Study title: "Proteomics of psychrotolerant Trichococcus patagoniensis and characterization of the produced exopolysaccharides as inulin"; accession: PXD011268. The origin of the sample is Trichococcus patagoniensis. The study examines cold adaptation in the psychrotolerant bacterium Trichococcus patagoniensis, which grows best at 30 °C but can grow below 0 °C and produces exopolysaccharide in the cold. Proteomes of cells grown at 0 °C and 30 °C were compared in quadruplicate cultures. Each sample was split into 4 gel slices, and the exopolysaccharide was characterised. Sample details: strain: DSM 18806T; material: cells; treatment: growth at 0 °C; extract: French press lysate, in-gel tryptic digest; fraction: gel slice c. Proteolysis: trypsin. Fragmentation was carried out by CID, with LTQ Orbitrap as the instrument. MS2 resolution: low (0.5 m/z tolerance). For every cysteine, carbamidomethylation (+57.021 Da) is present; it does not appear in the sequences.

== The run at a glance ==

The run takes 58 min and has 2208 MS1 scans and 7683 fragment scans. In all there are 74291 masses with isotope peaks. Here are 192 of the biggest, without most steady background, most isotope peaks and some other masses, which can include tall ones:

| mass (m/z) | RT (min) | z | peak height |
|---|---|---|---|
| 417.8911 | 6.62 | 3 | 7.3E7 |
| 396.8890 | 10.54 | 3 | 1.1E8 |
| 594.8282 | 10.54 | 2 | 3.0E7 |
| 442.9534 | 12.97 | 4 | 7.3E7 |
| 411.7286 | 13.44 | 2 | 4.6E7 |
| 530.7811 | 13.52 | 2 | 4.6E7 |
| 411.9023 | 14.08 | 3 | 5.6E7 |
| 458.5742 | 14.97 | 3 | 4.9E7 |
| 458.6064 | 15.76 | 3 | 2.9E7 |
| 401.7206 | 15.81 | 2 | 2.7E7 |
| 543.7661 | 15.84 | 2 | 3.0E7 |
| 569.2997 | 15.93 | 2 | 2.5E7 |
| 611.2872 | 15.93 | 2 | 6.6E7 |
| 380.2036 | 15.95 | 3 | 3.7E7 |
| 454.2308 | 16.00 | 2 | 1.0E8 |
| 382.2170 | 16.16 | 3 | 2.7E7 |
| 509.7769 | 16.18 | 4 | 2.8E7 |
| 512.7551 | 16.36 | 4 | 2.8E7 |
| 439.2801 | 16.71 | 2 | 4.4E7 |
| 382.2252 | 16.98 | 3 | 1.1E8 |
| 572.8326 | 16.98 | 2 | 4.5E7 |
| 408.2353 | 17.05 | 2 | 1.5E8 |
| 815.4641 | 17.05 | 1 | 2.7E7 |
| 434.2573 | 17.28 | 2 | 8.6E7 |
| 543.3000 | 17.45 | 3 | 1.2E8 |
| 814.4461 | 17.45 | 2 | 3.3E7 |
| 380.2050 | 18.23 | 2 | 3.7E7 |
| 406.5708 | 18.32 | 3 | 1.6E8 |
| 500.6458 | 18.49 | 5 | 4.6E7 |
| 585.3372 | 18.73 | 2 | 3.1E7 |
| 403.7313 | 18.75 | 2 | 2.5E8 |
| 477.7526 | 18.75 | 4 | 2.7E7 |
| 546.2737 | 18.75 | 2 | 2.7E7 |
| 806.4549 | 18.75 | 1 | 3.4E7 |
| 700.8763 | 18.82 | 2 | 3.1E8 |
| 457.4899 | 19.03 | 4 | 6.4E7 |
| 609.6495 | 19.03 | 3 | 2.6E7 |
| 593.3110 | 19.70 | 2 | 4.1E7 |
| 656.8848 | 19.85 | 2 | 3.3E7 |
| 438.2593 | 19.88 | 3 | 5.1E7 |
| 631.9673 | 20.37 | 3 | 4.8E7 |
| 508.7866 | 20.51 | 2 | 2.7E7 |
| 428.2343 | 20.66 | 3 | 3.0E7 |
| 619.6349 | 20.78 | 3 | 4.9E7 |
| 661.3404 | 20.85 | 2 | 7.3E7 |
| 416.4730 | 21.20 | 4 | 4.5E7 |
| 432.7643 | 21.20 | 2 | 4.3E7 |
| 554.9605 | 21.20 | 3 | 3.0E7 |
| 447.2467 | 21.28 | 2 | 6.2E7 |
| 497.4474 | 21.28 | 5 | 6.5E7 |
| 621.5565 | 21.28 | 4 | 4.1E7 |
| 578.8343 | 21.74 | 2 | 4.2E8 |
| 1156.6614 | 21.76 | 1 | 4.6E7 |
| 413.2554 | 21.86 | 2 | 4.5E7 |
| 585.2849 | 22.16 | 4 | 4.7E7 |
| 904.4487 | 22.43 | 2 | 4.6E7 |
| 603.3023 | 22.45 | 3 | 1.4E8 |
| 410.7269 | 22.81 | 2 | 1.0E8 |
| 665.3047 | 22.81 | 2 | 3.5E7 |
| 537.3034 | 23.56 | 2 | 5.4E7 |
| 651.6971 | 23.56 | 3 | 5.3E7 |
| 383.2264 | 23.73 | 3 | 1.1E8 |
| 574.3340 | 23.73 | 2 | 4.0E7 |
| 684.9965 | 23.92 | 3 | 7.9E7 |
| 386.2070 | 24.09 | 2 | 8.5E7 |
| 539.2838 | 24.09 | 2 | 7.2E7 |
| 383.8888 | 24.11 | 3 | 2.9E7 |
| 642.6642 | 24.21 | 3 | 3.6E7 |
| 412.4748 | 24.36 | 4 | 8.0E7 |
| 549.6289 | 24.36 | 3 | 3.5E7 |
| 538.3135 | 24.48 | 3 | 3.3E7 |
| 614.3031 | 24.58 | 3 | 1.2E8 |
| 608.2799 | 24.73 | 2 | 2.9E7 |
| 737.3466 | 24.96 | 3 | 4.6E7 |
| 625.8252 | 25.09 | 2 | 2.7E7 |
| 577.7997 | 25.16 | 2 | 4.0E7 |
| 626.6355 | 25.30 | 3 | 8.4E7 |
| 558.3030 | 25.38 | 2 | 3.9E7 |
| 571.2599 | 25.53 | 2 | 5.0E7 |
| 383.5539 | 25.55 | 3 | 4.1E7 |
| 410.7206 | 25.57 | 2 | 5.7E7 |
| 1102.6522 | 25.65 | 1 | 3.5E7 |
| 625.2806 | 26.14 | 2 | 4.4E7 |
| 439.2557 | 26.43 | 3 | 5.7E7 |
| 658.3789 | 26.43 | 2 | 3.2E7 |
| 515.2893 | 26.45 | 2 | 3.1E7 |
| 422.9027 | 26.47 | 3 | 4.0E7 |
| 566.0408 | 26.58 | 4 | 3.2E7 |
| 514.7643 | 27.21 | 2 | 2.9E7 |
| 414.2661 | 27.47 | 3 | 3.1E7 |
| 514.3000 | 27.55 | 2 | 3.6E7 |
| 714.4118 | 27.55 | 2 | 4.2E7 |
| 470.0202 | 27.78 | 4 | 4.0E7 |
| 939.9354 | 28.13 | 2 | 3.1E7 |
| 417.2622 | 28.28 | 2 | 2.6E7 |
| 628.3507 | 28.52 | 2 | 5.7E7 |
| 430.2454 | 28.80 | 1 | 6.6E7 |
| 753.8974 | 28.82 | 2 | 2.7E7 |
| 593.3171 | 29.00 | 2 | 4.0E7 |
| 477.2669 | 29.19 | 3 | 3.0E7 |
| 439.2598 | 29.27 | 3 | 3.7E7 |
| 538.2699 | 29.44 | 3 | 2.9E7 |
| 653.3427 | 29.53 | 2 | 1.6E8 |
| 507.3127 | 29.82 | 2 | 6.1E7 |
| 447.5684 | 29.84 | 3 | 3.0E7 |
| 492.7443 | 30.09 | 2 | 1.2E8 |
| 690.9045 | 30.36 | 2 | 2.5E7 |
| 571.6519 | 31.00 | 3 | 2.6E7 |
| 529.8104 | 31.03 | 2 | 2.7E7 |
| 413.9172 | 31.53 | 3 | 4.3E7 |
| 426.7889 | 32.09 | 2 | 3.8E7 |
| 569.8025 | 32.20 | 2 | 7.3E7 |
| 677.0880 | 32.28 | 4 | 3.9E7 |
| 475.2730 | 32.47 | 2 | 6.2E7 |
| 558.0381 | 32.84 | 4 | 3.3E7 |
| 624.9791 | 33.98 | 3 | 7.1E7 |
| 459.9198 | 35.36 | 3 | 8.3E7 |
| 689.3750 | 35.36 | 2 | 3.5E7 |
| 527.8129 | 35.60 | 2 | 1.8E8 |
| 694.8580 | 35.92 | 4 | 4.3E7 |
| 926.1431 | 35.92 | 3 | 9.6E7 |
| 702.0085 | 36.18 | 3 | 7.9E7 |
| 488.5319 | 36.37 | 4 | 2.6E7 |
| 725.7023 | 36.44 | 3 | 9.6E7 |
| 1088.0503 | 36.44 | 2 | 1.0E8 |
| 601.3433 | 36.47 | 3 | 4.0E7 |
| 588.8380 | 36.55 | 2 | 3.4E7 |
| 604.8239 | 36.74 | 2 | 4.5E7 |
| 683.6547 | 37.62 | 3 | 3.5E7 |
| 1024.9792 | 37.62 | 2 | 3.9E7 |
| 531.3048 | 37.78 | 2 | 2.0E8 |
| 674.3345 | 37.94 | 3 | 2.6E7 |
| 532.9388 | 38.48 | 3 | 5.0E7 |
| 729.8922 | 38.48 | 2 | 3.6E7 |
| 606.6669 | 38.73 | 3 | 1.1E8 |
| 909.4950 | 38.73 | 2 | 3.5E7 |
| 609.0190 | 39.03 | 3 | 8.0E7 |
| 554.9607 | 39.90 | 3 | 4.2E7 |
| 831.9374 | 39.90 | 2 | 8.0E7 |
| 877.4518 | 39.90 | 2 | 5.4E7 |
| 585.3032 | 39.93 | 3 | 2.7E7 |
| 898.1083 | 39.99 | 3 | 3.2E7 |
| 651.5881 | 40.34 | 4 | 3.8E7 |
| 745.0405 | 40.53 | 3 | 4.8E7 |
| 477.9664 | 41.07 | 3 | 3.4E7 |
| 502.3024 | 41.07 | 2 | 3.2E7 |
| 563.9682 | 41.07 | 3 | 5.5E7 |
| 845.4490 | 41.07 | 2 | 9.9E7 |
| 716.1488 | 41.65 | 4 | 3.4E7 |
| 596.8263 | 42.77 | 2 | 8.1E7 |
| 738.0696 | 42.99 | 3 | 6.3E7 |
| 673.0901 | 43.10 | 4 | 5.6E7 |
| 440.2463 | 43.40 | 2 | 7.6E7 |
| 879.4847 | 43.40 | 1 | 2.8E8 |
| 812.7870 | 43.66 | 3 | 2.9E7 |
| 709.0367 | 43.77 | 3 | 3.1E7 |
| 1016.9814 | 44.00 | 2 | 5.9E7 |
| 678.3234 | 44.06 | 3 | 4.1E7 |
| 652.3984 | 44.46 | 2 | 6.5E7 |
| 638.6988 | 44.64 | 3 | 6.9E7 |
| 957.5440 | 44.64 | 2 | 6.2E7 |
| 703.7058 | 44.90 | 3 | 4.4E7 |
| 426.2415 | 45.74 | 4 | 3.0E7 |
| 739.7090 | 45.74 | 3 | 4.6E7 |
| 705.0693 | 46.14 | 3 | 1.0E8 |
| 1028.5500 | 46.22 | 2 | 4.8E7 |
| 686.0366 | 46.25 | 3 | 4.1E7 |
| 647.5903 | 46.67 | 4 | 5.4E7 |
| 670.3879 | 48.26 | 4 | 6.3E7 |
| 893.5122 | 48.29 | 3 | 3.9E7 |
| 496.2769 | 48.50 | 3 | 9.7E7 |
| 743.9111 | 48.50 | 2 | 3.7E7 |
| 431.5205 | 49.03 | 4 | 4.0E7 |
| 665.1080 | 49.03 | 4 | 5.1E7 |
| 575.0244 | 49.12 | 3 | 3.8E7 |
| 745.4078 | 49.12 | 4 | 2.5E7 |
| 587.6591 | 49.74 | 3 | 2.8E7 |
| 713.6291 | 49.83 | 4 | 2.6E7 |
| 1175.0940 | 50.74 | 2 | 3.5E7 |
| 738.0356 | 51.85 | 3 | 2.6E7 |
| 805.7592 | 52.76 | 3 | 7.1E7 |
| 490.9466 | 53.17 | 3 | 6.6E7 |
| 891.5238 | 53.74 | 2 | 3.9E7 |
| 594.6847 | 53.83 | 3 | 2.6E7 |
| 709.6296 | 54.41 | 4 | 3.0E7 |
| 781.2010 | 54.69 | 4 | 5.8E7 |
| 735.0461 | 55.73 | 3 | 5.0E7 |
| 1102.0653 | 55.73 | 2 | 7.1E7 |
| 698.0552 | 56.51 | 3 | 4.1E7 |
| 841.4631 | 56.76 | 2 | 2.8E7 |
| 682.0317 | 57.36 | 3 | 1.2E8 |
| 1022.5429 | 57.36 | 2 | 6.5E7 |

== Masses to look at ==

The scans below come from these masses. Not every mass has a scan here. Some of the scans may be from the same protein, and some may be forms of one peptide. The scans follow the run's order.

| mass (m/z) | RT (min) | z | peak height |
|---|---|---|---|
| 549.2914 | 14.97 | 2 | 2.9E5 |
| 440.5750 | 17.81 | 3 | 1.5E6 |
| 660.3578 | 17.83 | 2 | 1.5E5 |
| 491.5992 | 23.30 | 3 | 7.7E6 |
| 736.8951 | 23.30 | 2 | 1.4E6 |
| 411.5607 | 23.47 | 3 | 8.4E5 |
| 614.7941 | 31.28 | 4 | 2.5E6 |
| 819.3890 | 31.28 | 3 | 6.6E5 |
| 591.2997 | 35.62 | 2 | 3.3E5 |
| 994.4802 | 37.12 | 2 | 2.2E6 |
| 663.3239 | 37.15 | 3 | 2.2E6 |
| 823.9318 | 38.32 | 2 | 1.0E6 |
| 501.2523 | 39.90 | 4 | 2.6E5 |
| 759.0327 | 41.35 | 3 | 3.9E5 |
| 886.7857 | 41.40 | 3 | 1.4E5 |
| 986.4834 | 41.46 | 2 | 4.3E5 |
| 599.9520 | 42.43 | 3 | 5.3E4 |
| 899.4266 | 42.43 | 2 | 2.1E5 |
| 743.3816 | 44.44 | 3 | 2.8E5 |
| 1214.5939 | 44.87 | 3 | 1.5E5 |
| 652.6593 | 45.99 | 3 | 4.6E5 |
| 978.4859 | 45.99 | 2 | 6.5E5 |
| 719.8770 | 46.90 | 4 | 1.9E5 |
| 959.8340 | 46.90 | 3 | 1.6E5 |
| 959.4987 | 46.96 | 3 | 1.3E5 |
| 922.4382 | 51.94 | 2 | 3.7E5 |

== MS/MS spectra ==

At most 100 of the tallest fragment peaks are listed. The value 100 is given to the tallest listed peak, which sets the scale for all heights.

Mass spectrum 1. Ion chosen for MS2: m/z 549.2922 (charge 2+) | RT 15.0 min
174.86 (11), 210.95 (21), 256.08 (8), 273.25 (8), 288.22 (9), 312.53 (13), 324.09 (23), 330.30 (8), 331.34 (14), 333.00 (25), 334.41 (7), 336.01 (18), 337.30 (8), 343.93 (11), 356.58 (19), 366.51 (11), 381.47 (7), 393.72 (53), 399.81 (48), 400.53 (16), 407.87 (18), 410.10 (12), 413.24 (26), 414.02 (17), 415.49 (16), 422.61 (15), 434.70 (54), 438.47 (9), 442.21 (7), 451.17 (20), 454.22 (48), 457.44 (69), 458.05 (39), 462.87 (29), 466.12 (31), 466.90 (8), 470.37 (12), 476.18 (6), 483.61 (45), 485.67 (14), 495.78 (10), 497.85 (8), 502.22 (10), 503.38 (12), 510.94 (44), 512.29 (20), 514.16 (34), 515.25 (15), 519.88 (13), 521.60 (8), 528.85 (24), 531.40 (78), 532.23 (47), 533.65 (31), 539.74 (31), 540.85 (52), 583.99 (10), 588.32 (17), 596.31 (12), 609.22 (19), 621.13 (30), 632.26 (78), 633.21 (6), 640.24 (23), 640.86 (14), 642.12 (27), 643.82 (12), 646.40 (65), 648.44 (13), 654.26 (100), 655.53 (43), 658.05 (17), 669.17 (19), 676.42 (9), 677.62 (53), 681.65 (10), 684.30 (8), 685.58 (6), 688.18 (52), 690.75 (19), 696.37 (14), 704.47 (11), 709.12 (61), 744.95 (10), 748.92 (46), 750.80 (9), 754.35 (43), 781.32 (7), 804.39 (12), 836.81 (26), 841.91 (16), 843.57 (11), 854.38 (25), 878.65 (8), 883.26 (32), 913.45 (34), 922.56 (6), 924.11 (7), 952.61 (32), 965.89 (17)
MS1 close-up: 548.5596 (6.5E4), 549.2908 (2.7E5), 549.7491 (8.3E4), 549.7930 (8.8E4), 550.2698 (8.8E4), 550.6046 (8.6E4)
ID: SPAPIHSFKN
Probability: 0.80
Next best: none close
Source protein: UPF0210 protein C8U37_111108 (C8U37_111108, A0A2T5IJL5), if the peptide is right
Peak assignments: y5 (632.26), y8 (913.45), y8++ (457.44), b3 (256.08), b5 (466.12), y5 13C (633.21)

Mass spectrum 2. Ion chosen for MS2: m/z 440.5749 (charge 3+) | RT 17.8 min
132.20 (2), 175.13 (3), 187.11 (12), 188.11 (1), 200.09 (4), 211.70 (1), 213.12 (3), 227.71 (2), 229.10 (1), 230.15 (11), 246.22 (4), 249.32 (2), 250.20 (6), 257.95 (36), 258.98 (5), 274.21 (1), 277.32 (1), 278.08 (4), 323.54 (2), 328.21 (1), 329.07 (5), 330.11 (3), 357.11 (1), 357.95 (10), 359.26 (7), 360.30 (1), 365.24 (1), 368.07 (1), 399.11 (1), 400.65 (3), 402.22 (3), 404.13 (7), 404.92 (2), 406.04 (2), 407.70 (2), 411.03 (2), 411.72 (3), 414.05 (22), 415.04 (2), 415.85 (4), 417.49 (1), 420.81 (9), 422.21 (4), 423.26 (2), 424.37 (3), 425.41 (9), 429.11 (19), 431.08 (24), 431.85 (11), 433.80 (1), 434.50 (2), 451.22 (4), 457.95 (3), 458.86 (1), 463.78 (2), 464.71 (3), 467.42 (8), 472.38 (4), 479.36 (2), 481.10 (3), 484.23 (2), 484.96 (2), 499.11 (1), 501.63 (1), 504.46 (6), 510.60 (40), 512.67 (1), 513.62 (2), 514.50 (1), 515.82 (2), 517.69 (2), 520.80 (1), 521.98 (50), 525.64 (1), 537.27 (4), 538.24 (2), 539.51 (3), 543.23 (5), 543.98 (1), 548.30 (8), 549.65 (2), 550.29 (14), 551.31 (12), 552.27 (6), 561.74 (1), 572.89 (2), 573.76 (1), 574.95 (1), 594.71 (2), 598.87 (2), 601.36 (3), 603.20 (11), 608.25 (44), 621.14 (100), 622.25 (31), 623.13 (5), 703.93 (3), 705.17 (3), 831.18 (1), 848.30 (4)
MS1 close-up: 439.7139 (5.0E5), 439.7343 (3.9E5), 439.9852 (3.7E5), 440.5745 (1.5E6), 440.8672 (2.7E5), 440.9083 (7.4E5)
ID: NYNQAKEIIAR
Probability: 0.90
Next best: none close
Source protein: NADPH-dependent 2,4-dienoyl-CoA reductase/sulfur reductase-like enzyme (C8U37_10186, A0A2T5IR02)
Peak assignments: y1 (175.13), y2 (246.22), y3 (359.26), y5 (601.36), y9++ (521.98), y10++ (603.20), b2 (278.08), b7 (848.30), a2 (250.20), y3 13C (360.30)

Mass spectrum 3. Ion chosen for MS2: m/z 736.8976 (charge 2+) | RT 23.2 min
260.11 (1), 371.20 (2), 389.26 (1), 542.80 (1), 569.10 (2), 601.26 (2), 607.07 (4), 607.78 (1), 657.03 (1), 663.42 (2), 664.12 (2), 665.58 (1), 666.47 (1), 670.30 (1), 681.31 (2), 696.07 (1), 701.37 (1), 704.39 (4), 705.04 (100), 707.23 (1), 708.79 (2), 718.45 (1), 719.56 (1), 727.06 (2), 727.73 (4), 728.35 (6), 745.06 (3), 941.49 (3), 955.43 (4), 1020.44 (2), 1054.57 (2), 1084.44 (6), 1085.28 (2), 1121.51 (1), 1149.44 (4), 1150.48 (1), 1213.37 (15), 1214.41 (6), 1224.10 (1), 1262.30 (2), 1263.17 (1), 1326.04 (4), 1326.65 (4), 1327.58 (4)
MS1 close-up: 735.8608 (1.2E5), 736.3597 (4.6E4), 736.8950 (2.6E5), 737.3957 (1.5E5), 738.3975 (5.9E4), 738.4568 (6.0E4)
ID: AAEM(ox)LGRPIEELK
Probability: 0.99
Next best: none close
Source protein: Acetate kinase (ackA, A0A2T5IR71)
Peak assignments: y2 (260.11), y8 (941.49), y10++ (601.26), b9 (955.43), b10 (1084.44), b11 (1213.37), b12 (1326.65), p-H2O++ (727.73), b10 13C (1085.28), b11 13C (1214.41), b12 13C (1327.58)

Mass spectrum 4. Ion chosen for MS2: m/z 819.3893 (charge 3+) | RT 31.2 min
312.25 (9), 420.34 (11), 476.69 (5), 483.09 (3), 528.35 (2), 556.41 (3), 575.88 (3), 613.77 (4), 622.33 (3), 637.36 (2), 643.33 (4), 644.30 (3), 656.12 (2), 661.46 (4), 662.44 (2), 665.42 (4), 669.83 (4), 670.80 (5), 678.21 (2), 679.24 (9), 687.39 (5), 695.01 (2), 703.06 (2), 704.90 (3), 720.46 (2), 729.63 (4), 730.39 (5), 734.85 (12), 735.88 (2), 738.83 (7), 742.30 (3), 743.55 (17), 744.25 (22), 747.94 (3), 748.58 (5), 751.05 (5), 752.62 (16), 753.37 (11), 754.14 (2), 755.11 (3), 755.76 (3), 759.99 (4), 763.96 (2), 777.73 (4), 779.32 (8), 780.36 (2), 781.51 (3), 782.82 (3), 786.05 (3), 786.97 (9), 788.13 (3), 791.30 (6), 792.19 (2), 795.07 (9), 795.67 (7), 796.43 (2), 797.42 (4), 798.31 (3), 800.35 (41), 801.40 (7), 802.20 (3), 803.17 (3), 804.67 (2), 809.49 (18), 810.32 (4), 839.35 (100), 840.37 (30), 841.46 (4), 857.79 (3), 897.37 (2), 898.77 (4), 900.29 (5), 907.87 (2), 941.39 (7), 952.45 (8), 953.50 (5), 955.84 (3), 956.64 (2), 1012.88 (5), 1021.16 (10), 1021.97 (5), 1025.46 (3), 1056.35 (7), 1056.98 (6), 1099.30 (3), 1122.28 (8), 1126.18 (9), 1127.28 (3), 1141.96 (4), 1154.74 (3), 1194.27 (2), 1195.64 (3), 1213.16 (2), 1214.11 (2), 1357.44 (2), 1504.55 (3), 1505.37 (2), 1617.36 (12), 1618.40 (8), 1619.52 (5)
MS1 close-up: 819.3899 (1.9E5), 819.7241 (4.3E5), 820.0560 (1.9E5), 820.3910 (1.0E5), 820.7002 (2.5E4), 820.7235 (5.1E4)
ID: GGVMACSHVGGLSGSFIPVSEDHR
Probability: 0.99
Next best: none close
Source protein: UPF0210 protein C8U37_111108 (C8U37_111108, A0A2T5IJL5)
Peak assignments: y2 (312.25), y5 (643.33), y6 (742.30), y7 (839.35), y7++ (420.34), y8 (952.45), y14++ (751.05), y15++ (779.32), y19++ (1021.16), b15 (1357.44), b15++ (679.24), b16 (1504.55), b16++ (752.62), b17++ (809.49), b16-H2O++ or b16-NH3++ (744.25), y7 13C (840.37), y8 13C (953.50), b16 13C (1505.37)

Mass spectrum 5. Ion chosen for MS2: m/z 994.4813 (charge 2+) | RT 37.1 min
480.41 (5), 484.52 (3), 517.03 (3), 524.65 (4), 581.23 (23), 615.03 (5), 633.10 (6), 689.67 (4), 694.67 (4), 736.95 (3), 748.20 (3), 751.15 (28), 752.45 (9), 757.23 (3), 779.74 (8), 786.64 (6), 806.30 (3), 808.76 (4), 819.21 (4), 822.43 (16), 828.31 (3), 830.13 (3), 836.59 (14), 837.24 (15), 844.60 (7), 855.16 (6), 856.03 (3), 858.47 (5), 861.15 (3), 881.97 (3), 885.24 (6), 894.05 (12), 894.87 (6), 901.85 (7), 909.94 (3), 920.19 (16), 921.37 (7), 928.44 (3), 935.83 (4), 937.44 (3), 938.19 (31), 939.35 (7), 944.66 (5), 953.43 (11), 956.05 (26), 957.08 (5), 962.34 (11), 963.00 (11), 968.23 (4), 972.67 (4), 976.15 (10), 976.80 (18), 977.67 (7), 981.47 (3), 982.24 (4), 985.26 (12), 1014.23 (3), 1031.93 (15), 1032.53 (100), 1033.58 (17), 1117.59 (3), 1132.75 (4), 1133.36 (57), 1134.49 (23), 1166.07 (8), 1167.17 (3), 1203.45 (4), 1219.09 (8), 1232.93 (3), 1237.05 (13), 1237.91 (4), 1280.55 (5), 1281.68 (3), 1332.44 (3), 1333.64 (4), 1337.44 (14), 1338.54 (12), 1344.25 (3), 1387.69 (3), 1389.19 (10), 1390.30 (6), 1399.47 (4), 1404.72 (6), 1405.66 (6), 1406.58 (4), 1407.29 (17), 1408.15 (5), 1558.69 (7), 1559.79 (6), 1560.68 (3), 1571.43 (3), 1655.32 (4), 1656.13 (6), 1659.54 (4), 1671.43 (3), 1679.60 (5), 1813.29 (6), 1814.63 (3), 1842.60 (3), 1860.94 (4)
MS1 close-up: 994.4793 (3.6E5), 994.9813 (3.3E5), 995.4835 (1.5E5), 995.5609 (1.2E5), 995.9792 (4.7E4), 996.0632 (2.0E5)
ID: SIDTSM(ox)GFTPLAGITM(ox)GTR
Probability: 0.99
Next best: none close
Source protein: Acetate kinase (ackA, A0A2T5IR71)
Peak assignments: y5 (581.23), y7 (751.15), y8 (822.43), y10 (1032.53), y11 (1133.36), y12 (1280.55), y13 (1337.44), y15 (1571.43), y16++ (836.59), y17++ (894.05), b8 (855.16), b9 (956.05), b14 (1407.29), b6-H2O (633.10), b8-H2O (837.24), b9-H2O (938.19), p-H2O++ (985.26), b8 13C (856.03), b9-H2O 13C (939.35), b9 13C (957.08), y10 13C (1033.58), y11 13C (1134.49), y12 13C (1281.68), y13 13C (1338.54), b14 13C (1408.15)

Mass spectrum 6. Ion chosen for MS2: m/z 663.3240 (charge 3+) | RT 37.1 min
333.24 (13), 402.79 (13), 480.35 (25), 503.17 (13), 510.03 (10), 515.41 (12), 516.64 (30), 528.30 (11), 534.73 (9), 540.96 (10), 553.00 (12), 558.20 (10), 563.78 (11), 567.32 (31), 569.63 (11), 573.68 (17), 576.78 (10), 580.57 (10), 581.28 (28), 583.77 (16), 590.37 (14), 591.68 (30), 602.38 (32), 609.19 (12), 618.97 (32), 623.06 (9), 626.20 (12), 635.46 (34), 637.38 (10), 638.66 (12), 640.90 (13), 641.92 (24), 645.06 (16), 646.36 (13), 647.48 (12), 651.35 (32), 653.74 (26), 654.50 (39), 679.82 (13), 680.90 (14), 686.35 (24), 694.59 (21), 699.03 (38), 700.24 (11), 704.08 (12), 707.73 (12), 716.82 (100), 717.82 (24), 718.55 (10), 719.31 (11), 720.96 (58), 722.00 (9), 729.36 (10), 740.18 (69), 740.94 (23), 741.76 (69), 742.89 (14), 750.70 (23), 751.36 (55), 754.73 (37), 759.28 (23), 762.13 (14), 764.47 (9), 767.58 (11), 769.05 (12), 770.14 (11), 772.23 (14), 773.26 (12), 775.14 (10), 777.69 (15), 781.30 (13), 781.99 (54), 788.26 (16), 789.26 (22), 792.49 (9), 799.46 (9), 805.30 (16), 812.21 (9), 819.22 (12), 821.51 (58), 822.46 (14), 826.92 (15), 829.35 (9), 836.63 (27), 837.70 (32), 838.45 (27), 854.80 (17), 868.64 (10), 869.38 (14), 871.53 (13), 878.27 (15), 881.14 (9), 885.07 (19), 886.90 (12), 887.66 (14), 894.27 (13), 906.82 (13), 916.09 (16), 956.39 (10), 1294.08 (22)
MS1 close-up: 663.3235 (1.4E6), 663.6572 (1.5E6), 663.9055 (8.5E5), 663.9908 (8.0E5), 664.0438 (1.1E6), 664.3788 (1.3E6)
The same neutral mass as scan 5, in a different charge state and at about the same time. Recurring here: that scan's b9, y5 and y7.
ID: SIDTSM(ox)GFTPLAGITM(ox)GTR
Probability: 0.99
Next best: none close
Source protein: Acetate kinase (ackA, A0A2T5IR71)
Peak assignments: y3 (333.24), y4 (480.35), y5 (581.28), y6 (694.59), y7 (751.36), y11++ (567.32), y12++ (640.90), b6 (651.35), b9 (956.39), b11++ (583.77), b15++ (754.73)

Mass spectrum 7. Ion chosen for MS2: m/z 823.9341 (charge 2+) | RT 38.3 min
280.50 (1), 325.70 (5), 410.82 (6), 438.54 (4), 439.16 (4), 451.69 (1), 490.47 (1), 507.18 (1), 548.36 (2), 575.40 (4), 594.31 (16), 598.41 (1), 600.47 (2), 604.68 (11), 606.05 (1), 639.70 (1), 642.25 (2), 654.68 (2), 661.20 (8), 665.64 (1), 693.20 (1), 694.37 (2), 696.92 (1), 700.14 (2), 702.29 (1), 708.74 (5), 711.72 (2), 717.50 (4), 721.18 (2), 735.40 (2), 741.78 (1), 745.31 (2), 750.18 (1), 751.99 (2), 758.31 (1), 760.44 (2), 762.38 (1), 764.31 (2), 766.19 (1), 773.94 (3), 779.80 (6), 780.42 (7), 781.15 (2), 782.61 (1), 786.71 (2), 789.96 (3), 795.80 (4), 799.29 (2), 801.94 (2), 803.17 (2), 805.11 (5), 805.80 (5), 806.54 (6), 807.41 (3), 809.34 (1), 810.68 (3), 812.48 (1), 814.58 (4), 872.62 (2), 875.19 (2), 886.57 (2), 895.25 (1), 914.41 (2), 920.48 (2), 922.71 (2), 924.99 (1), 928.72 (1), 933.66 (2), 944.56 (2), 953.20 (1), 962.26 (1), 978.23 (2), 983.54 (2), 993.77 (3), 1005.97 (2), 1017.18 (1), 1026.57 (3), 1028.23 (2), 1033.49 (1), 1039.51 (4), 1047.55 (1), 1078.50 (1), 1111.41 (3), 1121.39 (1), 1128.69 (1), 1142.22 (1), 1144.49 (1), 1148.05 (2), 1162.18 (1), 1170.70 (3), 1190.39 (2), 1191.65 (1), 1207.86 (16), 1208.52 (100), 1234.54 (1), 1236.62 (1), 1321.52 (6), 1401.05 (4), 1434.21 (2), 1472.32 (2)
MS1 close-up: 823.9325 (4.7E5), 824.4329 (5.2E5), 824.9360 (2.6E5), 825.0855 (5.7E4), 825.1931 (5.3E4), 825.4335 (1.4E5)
ID: VLLIPTDEEM(ox)MIAR
Probability: 0.80
Next best: VLLIPTDEEMM(ox)IAR (prob. 0.15)
These differ only in where the modification sits.
Source protein: Acetate kinase (ackA, A0A2T5IR71)
Peak assignments, assuming the first: y9 (1111.41), y10 (1208.52), y10++ (604.68), y11 (1321.52), y11++ (661.20), y10-H2O (1190.39)

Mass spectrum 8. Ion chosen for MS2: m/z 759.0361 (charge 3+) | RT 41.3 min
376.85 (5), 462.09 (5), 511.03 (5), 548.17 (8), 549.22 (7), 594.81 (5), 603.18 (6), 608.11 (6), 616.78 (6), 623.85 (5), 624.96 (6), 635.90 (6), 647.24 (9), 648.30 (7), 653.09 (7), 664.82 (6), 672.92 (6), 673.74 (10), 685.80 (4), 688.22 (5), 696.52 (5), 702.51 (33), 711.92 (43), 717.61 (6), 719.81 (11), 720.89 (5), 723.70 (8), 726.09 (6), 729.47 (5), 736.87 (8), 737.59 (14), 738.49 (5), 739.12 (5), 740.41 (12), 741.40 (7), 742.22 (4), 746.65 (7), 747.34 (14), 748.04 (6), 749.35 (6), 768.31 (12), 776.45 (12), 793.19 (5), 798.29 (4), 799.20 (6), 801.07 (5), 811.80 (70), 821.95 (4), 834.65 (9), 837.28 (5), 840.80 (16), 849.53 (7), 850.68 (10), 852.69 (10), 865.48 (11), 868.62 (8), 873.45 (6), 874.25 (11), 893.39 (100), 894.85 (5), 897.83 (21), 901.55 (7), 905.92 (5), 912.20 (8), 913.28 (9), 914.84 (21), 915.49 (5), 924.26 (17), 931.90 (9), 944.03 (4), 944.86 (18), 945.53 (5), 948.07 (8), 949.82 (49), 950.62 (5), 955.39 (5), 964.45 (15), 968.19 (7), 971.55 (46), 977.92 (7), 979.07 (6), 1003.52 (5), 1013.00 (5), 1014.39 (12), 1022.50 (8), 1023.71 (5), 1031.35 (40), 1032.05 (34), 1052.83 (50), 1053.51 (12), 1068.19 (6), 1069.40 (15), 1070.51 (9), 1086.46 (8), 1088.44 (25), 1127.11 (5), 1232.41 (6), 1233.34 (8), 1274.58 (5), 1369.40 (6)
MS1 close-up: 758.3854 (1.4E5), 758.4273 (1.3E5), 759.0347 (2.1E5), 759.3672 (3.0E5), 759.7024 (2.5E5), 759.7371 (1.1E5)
ID: VNYLYSIPM(ox)DYYEKYAAR
Probability: 0.99
Next best: none close
Source protein: Acetate kinase (ackA, A0A2T5IR71)
Peak assignments: y6 (737.59), y11++ (711.92), y12++ (768.31), y13++ (811.80), y14++ (893.39), y15++ (949.82), y16++ (1031.35), y17++ (1088.44), b6 (740.41), b13++ (834.65), y6 13C (738.49), b6 13C (741.40)

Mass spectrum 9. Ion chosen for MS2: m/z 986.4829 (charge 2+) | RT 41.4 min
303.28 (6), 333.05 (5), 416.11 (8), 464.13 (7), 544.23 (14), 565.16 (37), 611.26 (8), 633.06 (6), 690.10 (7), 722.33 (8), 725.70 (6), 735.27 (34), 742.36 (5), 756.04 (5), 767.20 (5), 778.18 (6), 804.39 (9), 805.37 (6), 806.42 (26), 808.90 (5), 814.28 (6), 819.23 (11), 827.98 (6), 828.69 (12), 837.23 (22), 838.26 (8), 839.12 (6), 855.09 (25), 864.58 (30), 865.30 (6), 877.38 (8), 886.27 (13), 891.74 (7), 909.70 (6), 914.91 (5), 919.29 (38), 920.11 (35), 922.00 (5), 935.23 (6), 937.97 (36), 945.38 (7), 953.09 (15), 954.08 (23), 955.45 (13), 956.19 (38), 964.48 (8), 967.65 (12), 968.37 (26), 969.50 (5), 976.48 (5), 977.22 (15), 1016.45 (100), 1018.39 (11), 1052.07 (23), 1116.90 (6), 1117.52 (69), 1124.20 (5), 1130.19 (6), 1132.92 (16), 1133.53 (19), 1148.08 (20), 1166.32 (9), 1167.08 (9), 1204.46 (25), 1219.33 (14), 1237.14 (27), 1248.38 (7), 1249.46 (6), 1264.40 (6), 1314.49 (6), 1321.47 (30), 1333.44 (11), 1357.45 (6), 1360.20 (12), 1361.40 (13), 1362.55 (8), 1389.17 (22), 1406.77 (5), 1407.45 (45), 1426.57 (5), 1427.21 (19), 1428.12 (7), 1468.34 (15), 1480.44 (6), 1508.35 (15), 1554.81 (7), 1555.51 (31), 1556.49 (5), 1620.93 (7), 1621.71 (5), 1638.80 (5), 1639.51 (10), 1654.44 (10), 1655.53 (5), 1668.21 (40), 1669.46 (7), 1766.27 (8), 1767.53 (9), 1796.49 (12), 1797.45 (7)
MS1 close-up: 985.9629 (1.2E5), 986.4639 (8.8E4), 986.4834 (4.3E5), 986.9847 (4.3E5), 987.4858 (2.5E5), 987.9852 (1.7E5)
Against scan 5, this peptide measures about 16.00 Da lighter. Recurring here: that scan's b8, b9 and b14. Moved by the same mass: that scan's y5 to 565.16, y7 to 735.27, y8 to 806.42, y10 to 1016.45, y11 to 1117.52.
ID: SIDTSM(ox)GFTPLAGITMGTR
Probability: 0.99
Next best: none close
Source protein: Acetate kinase (ackA, A0A2T5IR71)
Peak assignments: y3 (333.05), y4 (464.13), y5 (565.16), y7 (735.27), y8 (806.42), y9 (919.29), y10 (1016.45), y11 (1117.52), y12 (1264.40), y13 (1321.47), y14 (1468.34), y15 (1555.51), y15++ (778.18), y16++ (828.69), y17++ (886.27), b8 (855.09), b9 (956.19), b11 (1166.32), b12 (1237.14), b14 (1407.45), b15 (1508.35), b16 (1639.51), y17-H2O++ (877.38), b6-H2O (633.06), b7-H2O (690.10), b8-H2O (837.23), b12-H2O (1219.33), p-H2O++ (977.22), b8-H2O 13C (838.26), y15 13C (1556.49)

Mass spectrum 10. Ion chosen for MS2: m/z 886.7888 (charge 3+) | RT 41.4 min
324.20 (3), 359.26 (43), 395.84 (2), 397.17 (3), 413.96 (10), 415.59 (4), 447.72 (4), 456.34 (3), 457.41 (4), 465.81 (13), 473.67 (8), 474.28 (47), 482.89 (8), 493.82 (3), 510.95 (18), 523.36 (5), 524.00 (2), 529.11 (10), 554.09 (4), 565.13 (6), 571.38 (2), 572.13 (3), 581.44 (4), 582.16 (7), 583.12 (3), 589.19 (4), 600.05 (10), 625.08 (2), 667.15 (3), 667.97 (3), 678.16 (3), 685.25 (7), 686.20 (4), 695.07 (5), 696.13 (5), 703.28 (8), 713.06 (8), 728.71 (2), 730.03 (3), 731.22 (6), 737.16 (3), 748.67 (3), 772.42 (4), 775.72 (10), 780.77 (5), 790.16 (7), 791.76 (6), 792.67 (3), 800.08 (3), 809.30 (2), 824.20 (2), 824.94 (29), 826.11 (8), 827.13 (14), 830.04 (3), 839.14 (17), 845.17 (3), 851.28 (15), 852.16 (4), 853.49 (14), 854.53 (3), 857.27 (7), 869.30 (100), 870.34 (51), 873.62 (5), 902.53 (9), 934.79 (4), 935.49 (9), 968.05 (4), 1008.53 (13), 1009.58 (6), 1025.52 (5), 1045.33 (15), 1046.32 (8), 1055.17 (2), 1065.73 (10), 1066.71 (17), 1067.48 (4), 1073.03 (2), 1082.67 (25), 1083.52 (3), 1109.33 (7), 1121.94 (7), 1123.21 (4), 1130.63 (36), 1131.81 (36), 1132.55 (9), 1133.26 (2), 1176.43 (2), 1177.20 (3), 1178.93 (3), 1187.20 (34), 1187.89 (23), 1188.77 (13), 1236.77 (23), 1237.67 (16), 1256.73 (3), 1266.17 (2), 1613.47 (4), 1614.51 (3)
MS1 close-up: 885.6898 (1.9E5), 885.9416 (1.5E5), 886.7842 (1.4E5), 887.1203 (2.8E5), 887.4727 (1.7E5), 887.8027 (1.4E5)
ID: SVVLEDFYRPEFMPSNEKVLMK
Probability: 0.99
Next best: none close
Source protein: NADPH-dependent 2,4-dienoyl-CoA reductase/sulfur reductase-like enzyme (C8U37_10186, A0A2T5IR02)
Peak assignments: y9 (1045.33), y13++ (775.72), y14++ (853.49), y16++ (1008.53), y18++ (1130.63), y19++ (1187.20), y20++ (1236.77), y20+++ (824.94), b21++ (1256.73), b7-H2O (772.42), y9 13C (1046.32)

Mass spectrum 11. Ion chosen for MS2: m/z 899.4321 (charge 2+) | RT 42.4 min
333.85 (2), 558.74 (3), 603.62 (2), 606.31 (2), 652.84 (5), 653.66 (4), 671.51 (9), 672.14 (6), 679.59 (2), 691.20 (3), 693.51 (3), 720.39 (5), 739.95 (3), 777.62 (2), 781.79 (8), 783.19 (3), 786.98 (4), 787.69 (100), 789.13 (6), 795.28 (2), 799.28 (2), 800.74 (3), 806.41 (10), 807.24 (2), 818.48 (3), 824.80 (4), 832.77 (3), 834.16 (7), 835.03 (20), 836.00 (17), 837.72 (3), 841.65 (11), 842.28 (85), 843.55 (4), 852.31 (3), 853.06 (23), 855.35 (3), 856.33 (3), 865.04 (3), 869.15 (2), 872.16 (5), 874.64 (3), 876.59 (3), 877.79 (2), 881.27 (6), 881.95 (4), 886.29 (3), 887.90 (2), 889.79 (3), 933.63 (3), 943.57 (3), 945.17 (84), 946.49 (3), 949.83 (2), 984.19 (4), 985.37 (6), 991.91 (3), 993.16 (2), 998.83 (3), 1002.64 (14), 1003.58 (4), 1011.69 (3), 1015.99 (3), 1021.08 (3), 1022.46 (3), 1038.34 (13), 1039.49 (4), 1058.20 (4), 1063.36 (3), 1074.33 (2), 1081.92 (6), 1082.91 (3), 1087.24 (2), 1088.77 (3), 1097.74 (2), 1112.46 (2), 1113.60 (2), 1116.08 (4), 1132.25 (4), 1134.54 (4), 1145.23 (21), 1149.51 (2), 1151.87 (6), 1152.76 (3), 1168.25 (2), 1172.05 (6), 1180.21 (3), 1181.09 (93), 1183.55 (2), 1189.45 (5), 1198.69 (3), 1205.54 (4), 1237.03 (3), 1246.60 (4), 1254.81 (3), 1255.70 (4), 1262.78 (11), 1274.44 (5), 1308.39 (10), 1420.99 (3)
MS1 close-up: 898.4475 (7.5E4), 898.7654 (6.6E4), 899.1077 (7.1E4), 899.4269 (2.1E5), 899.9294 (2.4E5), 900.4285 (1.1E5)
ID: VNYLYSIPMDYYEK
Probability: 0.85
Next best: none close
Source protein: Acetate kinase (ackA, A0A2T5IR71)
Peak assignments: y7 (945.17), y8 (1058.20), y9 (1145.23), y10 (1308.39), b7 (853.06), b7-H2O (835.03), b9-H2O (1063.36)

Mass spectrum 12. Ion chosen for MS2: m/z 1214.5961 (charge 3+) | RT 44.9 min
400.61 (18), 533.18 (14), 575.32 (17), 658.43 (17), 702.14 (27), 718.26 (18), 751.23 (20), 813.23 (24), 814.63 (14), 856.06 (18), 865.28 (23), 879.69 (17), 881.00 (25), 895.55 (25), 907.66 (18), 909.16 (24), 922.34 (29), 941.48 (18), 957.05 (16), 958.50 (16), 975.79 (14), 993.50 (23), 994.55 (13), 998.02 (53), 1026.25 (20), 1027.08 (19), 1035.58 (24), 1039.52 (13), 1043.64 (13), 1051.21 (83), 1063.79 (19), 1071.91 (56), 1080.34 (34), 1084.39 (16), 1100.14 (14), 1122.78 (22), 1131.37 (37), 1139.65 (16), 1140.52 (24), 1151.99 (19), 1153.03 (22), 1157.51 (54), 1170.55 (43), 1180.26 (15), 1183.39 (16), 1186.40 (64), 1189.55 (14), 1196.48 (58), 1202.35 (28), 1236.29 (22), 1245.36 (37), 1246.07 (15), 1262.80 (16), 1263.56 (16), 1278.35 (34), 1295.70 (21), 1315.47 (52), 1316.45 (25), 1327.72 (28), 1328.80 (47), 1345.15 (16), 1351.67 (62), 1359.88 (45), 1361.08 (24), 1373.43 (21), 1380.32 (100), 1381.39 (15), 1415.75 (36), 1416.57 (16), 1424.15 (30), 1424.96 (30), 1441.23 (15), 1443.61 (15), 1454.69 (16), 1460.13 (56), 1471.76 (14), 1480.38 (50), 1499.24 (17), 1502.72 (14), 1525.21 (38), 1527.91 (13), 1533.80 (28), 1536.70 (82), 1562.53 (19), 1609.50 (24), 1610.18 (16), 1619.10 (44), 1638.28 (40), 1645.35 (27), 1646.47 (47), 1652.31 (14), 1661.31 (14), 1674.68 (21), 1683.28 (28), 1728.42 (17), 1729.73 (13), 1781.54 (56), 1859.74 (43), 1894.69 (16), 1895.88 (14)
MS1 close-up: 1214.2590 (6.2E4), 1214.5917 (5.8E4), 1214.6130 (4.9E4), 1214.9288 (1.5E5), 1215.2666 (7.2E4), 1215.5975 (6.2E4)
ID: YRGTQSTSGLYLNGFTIGSTGVNDASAEAFGLETR selected as M+1
Probability: 0.99
Next best: none close
Source protein: NADPH-dependent 2,4-dienoyl-CoA reductase/sulfur reductase-like enzyme (C8U37_10186, A0A2T5IR02)
Peak assignments: y8 (922.34), y10 (1080.34), y13 (1380.32), y15 (1536.70), y18 (1781.54), y19 (1894.69), y20++ (998.02), y21++ (1071.91), y23++ (1157.51), y25++ (1295.70), y28++ (1424.15), y33++ (1661.31), b10 (1051.21), b17 (1859.74), b22++ (1131.37), b24++ (1245.36), b27++ (1359.88), b28++ (1424.96), b29++ (1460.13), b30++ (1533.80), b31++ (1562.53), b32++ (1619.10), b33++ (1683.28), b26-H2O++ (1315.47), b19-H2O++ or y9 (993.50), y13 13C (1381.39), y19 13C (1895.88)

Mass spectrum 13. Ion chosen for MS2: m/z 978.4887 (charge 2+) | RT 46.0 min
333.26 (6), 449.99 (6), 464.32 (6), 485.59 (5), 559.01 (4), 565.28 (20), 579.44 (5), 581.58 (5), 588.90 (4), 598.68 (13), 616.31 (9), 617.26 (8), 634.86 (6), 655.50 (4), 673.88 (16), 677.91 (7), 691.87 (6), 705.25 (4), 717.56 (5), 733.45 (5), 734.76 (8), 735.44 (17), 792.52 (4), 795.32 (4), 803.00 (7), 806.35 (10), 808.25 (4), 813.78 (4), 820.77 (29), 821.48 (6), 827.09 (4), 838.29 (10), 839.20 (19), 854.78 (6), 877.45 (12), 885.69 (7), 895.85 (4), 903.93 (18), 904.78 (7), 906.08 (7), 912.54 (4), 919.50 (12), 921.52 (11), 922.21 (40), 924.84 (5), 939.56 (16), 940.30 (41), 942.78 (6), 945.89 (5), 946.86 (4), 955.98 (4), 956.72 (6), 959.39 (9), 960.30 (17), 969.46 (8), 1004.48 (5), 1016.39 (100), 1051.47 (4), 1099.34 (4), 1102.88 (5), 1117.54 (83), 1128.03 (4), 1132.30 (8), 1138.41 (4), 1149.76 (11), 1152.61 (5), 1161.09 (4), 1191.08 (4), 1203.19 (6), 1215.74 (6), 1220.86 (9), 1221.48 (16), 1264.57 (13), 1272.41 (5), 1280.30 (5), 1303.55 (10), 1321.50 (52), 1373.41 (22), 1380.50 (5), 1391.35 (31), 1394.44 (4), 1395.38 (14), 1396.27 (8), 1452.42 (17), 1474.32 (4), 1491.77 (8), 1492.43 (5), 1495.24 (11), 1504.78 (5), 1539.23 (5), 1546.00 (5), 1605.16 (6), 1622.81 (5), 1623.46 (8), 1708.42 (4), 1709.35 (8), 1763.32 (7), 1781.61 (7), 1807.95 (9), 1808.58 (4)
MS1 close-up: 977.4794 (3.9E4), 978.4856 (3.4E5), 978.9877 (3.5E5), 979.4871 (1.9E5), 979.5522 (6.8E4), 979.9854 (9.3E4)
Against scan 9, the neutral mass is about 15.99 Da lighter. Recurring here: that scan's y5, y7, y8, y9, y10, y11, y12 and y13. Shifted by that mass: scan 9's b8 to 839.20, b9 to 940.30, b12 to 1221.48, b14 to 1391.35, y14 to 1452.42.
ID: SIDTSMGFTPLAGITMGTR
Probability: 0.99
Next best: none close
Source protein: Acetate kinase (ackA, A0A2T5IR71)
Peak assignments: y3 (333.26), y4 (464.32), y5 (565.28), y7 (735.44), y8 (806.35), y9 (919.50), y10 (1016.39), y11 (1117.54), y12 (1264.57), y13 (1321.50), y14 (1452.42), y16++ (820.77), b8 (839.20), b9 (940.30), b12 (1221.48), b14 (1391.35), b18 (1781.61), y13-H2O (1303.55), y16-H2O (1622.81), b9-H2O (922.21), b11-H2O (1132.30), b14-H2O (1373.41), p-H2O++ (969.46)

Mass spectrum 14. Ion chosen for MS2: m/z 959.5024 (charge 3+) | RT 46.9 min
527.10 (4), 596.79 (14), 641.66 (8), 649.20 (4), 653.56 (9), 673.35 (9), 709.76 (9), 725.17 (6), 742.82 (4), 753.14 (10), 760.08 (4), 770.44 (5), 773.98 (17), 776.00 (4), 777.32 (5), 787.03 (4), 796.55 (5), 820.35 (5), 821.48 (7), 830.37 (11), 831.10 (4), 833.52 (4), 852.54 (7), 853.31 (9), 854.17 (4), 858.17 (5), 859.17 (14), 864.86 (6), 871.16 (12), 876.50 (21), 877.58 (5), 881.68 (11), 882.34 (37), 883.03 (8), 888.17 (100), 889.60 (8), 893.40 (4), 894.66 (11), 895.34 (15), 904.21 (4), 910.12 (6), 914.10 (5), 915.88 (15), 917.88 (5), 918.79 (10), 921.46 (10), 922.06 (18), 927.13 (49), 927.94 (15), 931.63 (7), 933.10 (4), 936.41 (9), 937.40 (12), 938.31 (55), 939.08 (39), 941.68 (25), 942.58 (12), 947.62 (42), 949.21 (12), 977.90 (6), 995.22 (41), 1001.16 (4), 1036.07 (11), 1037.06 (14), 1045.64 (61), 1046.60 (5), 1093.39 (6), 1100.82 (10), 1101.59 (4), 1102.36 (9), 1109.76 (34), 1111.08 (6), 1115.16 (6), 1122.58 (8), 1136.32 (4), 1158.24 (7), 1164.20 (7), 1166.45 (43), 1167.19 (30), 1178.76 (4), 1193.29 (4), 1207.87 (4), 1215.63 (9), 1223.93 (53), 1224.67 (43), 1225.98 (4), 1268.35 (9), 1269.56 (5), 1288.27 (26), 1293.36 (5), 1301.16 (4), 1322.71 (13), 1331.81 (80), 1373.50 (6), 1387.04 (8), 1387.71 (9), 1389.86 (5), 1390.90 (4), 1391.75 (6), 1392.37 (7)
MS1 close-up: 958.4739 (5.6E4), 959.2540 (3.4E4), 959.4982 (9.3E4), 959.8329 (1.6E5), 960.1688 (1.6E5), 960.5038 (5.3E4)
ID: LTSQDNQTLSELQLLRDTFGTTAAPR
Probability: 0.99
Next best: none close
Source protein: Protease-4 (C8U37_105132, A0A2T5IN38)
Peak assignments: y7 (673.35), y8 (820.35), y9 (921.46), y11++ (596.79), y12++ (653.56), y13++ (709.76), y14++ (773.98), y15++ (830.37), y16++ (895.34), y17++ (938.31), y18++ (995.22), y19++ (1045.64), y20++ (1109.76), y21++ (1166.45), y22++ (1223.93), y23++ (1288.27), y24++ (1331.81), y25+++ (922.06), y20-H2O++ (1100.82), y24+++ or b8 (888.17)

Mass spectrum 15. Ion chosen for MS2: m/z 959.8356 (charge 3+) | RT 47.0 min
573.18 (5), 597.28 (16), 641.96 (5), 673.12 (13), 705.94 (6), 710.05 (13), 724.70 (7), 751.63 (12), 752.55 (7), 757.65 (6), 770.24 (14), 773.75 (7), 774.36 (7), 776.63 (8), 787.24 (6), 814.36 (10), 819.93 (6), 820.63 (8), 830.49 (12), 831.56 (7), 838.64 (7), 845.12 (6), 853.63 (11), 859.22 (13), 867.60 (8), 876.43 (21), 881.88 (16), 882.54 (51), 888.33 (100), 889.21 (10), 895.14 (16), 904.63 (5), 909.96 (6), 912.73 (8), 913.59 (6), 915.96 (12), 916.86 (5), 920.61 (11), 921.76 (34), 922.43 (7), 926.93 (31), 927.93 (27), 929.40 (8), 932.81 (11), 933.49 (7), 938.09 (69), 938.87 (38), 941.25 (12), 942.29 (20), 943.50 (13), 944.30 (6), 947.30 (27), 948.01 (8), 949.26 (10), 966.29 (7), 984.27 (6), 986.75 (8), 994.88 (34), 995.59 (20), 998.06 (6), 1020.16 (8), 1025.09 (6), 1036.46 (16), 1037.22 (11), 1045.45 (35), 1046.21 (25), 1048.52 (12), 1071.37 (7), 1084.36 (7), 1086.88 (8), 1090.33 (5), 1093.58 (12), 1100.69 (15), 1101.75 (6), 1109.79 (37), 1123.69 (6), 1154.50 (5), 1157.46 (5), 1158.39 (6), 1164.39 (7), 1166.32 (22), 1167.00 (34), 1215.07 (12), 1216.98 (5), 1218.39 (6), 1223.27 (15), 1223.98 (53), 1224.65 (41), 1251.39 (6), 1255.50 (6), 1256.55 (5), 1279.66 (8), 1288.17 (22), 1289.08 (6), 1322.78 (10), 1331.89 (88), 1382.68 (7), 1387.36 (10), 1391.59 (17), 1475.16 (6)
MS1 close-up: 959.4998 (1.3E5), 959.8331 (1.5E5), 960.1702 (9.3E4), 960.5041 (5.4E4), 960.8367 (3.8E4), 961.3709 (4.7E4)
ID: LTSQDNQTLSELQLLRDTFGTTAAPR selected as M+1
Probability: 0.95
Next best: none close
Source protein: Protease-4 (C8U37_105132, A0A2T5IN38)
Peak assignments: y10 (1036.46), y13++ (710.05), y15++ (830.49), y16++ (895.14), y18++ (994.88), y19++ (1045.45), y20++ (1109.79), y21++ (1167.00), y22++ (1223.98), y23++ (1288.17), y23+++ (859.22), y24++ (1331.89), b7 (787.24), b8 (888.33), b7-NH3 (770.24), b18-H2O++ (1020.16), b19-H2O++ (1093.58), b22-H2O++ (1223.27), y16+++ or y11++ (597.28), y25+++ or y9 (921.76), b8 13C (889.21)

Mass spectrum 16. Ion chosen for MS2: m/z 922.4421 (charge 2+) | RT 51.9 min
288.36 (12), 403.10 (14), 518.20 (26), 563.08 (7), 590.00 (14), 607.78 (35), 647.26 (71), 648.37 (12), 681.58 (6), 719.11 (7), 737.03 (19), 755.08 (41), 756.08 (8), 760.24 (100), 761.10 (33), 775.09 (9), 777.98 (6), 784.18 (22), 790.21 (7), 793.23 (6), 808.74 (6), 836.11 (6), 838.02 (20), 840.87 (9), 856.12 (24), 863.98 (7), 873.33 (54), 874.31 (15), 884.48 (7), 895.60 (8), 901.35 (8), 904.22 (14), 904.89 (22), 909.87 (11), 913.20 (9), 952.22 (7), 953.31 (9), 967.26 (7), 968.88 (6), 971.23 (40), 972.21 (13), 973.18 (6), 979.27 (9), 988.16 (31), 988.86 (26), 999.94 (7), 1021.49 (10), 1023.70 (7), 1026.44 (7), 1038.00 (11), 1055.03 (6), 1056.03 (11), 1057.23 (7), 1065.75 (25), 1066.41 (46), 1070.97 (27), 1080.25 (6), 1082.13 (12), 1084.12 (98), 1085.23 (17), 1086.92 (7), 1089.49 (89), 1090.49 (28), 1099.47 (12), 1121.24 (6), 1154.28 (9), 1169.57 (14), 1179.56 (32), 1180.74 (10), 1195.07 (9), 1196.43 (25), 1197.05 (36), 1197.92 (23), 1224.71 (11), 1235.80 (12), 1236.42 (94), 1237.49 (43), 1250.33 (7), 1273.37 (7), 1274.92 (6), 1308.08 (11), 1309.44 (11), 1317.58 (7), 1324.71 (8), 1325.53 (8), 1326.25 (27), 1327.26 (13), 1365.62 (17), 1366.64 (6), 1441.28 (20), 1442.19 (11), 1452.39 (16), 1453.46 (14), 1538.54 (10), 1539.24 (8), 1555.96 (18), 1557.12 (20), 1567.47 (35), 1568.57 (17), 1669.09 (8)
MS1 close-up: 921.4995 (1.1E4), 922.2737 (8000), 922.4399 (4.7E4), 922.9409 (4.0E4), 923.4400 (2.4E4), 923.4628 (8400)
ID: YLDSEFTDILEDDLR
Probability: 0.99
Next best: none close
Source protein: NADPH-dependent 2,4-dienoyl-CoA reductase/sulfur reductase-like enzyme (C8U37_10186, A0A2T5IR02)
Peak assignments: y3 (403.10), y4 (518.20), y5 (647.26), y6 (760.24), y7 (873.33), y8 (988.16), y9 (1089.49), y10 (1236.42), y11 (1365.62), y12 (1452.39), y13 (1567.47), y13++ (784.18), y14++ (840.87), b6 (755.08), b7 (856.12), b8 (971.23), b9 (1084.12), b11 (1326.25), b12 (1441.28), b5-H2O (590.00), b6-H2O (737.03), b8-H2O (953.31), b9-H2O (1066.41), b13-H2O (1538.54), p-H2O++ (913.20), y5 13C (648.37), b6 13C (756.08), y6 13C (761.10), y7 13C (874.31), b8 13C (972.21), b9 13C (1085.23), y9 13C (1090.49), y10 13C (1237.49), b11 13C (1327.26), y11 13C (1366.64), b12 13C (1442.19), y12 13C (1453.46), y13 13C (1568.57)

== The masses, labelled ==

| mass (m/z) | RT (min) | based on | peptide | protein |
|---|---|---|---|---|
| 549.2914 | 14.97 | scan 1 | SPAPIHSFKN (uncertain) | UPF0210 protein C8U37_111108 (A0A2T5IJL5), if the peptide is right |
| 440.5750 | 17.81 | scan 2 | NYNQAKEIIAR | NADPH-dependent 2,4-dienoyl-CoA reductase/sulfur reductase-like enzyme (A0A2T5IR02) |
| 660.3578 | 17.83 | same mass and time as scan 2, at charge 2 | NYNQAKEIIAR | NADPH-dependent 2,4-dienoyl-CoA reductase/sulfur reductase-like enzyme (A0A2T5IR02) |
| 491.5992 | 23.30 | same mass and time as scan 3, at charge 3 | AAEM(ox)LGRPIEELK | ackA |
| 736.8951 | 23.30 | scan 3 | AAEM(ox)LGRPIEELK | ackA |
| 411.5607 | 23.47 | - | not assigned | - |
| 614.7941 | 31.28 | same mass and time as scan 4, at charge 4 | GGVMACSHVGGLSGSFIPVSEDHR | UPF0210 protein C8U37_111108 (A0A2T5IJL5) |
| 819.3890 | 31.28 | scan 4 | GGVMACSHVGGLSGSFIPVSEDHR | UPF0210 protein C8U37_111108 (A0A2T5IJL5) |
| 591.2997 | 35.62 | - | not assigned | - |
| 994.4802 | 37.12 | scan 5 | SIDTSM(ox)GFTPLAGITM(ox)GTR | ackA |
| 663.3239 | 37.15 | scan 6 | SIDTSM(ox)GFTPLAGITM(ox)GTR | ackA |
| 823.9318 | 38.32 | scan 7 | VLLIPTDEEM(ox)MIAR (site uncertain) | ackA |
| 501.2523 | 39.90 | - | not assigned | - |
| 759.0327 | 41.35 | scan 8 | VNYLYSIPM(ox)DYYEKYAAR | ackA |
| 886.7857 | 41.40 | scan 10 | SVVLEDFYRPEFMPSNEKVLMK | NADPH-dependent 2,4-dienoyl-CoA reductase/sulfur reductase-like enzyme (A0A2T5IR02) |
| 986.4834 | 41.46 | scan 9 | SIDTSM(ox)GFTPLAGITMGTR | ackA |
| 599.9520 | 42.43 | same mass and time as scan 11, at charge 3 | VNYLYSIPMDYYEK | ackA |
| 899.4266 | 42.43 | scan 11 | VNYLYSIPMDYYEK | ackA |
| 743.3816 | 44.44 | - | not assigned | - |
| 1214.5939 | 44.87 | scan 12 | YRGTQSTSGLYLNGFTIGSTGVNDASAEAFGLETR selected as M+1 | NADPH-dependent 2,4-dienoyl-CoA reductase/sulfur reductase-like enzyme (A0A2T5IR02) |
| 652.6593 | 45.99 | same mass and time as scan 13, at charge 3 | SIDTSMGFTPLAGITMGTR | ackA |
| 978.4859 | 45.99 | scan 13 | SIDTSMGFTPLAGITMGTR | ackA |
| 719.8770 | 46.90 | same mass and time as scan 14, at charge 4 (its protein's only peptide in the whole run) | LTSQDNQTLSELQLLRDTFGTTAAPR | Protease-4 (A0A2T5IN38) (rests on one peptide) |
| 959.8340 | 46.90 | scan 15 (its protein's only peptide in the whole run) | LTSQDNQTLSELQLLRDTFGTTAAPR selected as M+1 | Protease-4 (A0A2T5IN38) (rests on one peptide) |
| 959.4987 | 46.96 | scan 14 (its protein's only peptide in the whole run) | LTSQDNQTLSELQLLRDTFGTTAAPR | Protease-4 (A0A2T5IN38) (rests on one peptide) |
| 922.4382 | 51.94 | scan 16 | YLDSEFTDILEDDLR | NADPH-dependent 2,4-dienoyl-CoA reductase/sulfur reductase-like enzyme (A0A2T5IR02) |

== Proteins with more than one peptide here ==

- Scans 2, 10, 12 and 16: 4 peptides of NADPH-dependent 2,4-dienoyl-CoA reductase/sulfur reductase-like enzyme (C8U37_10186, A0A2T5IR02). These scans cover residues 133-143, 186-200 and 320-376 of its 452 residues.
- Scans 3, 5, 6, 7, 8, 9, 11 and 13: 5 peptides of Acetate kinase (ackA, A0A2T5IR71). These scans cover residues 157-174, 190-202, 222-240 and 377-390 of its 396 residues.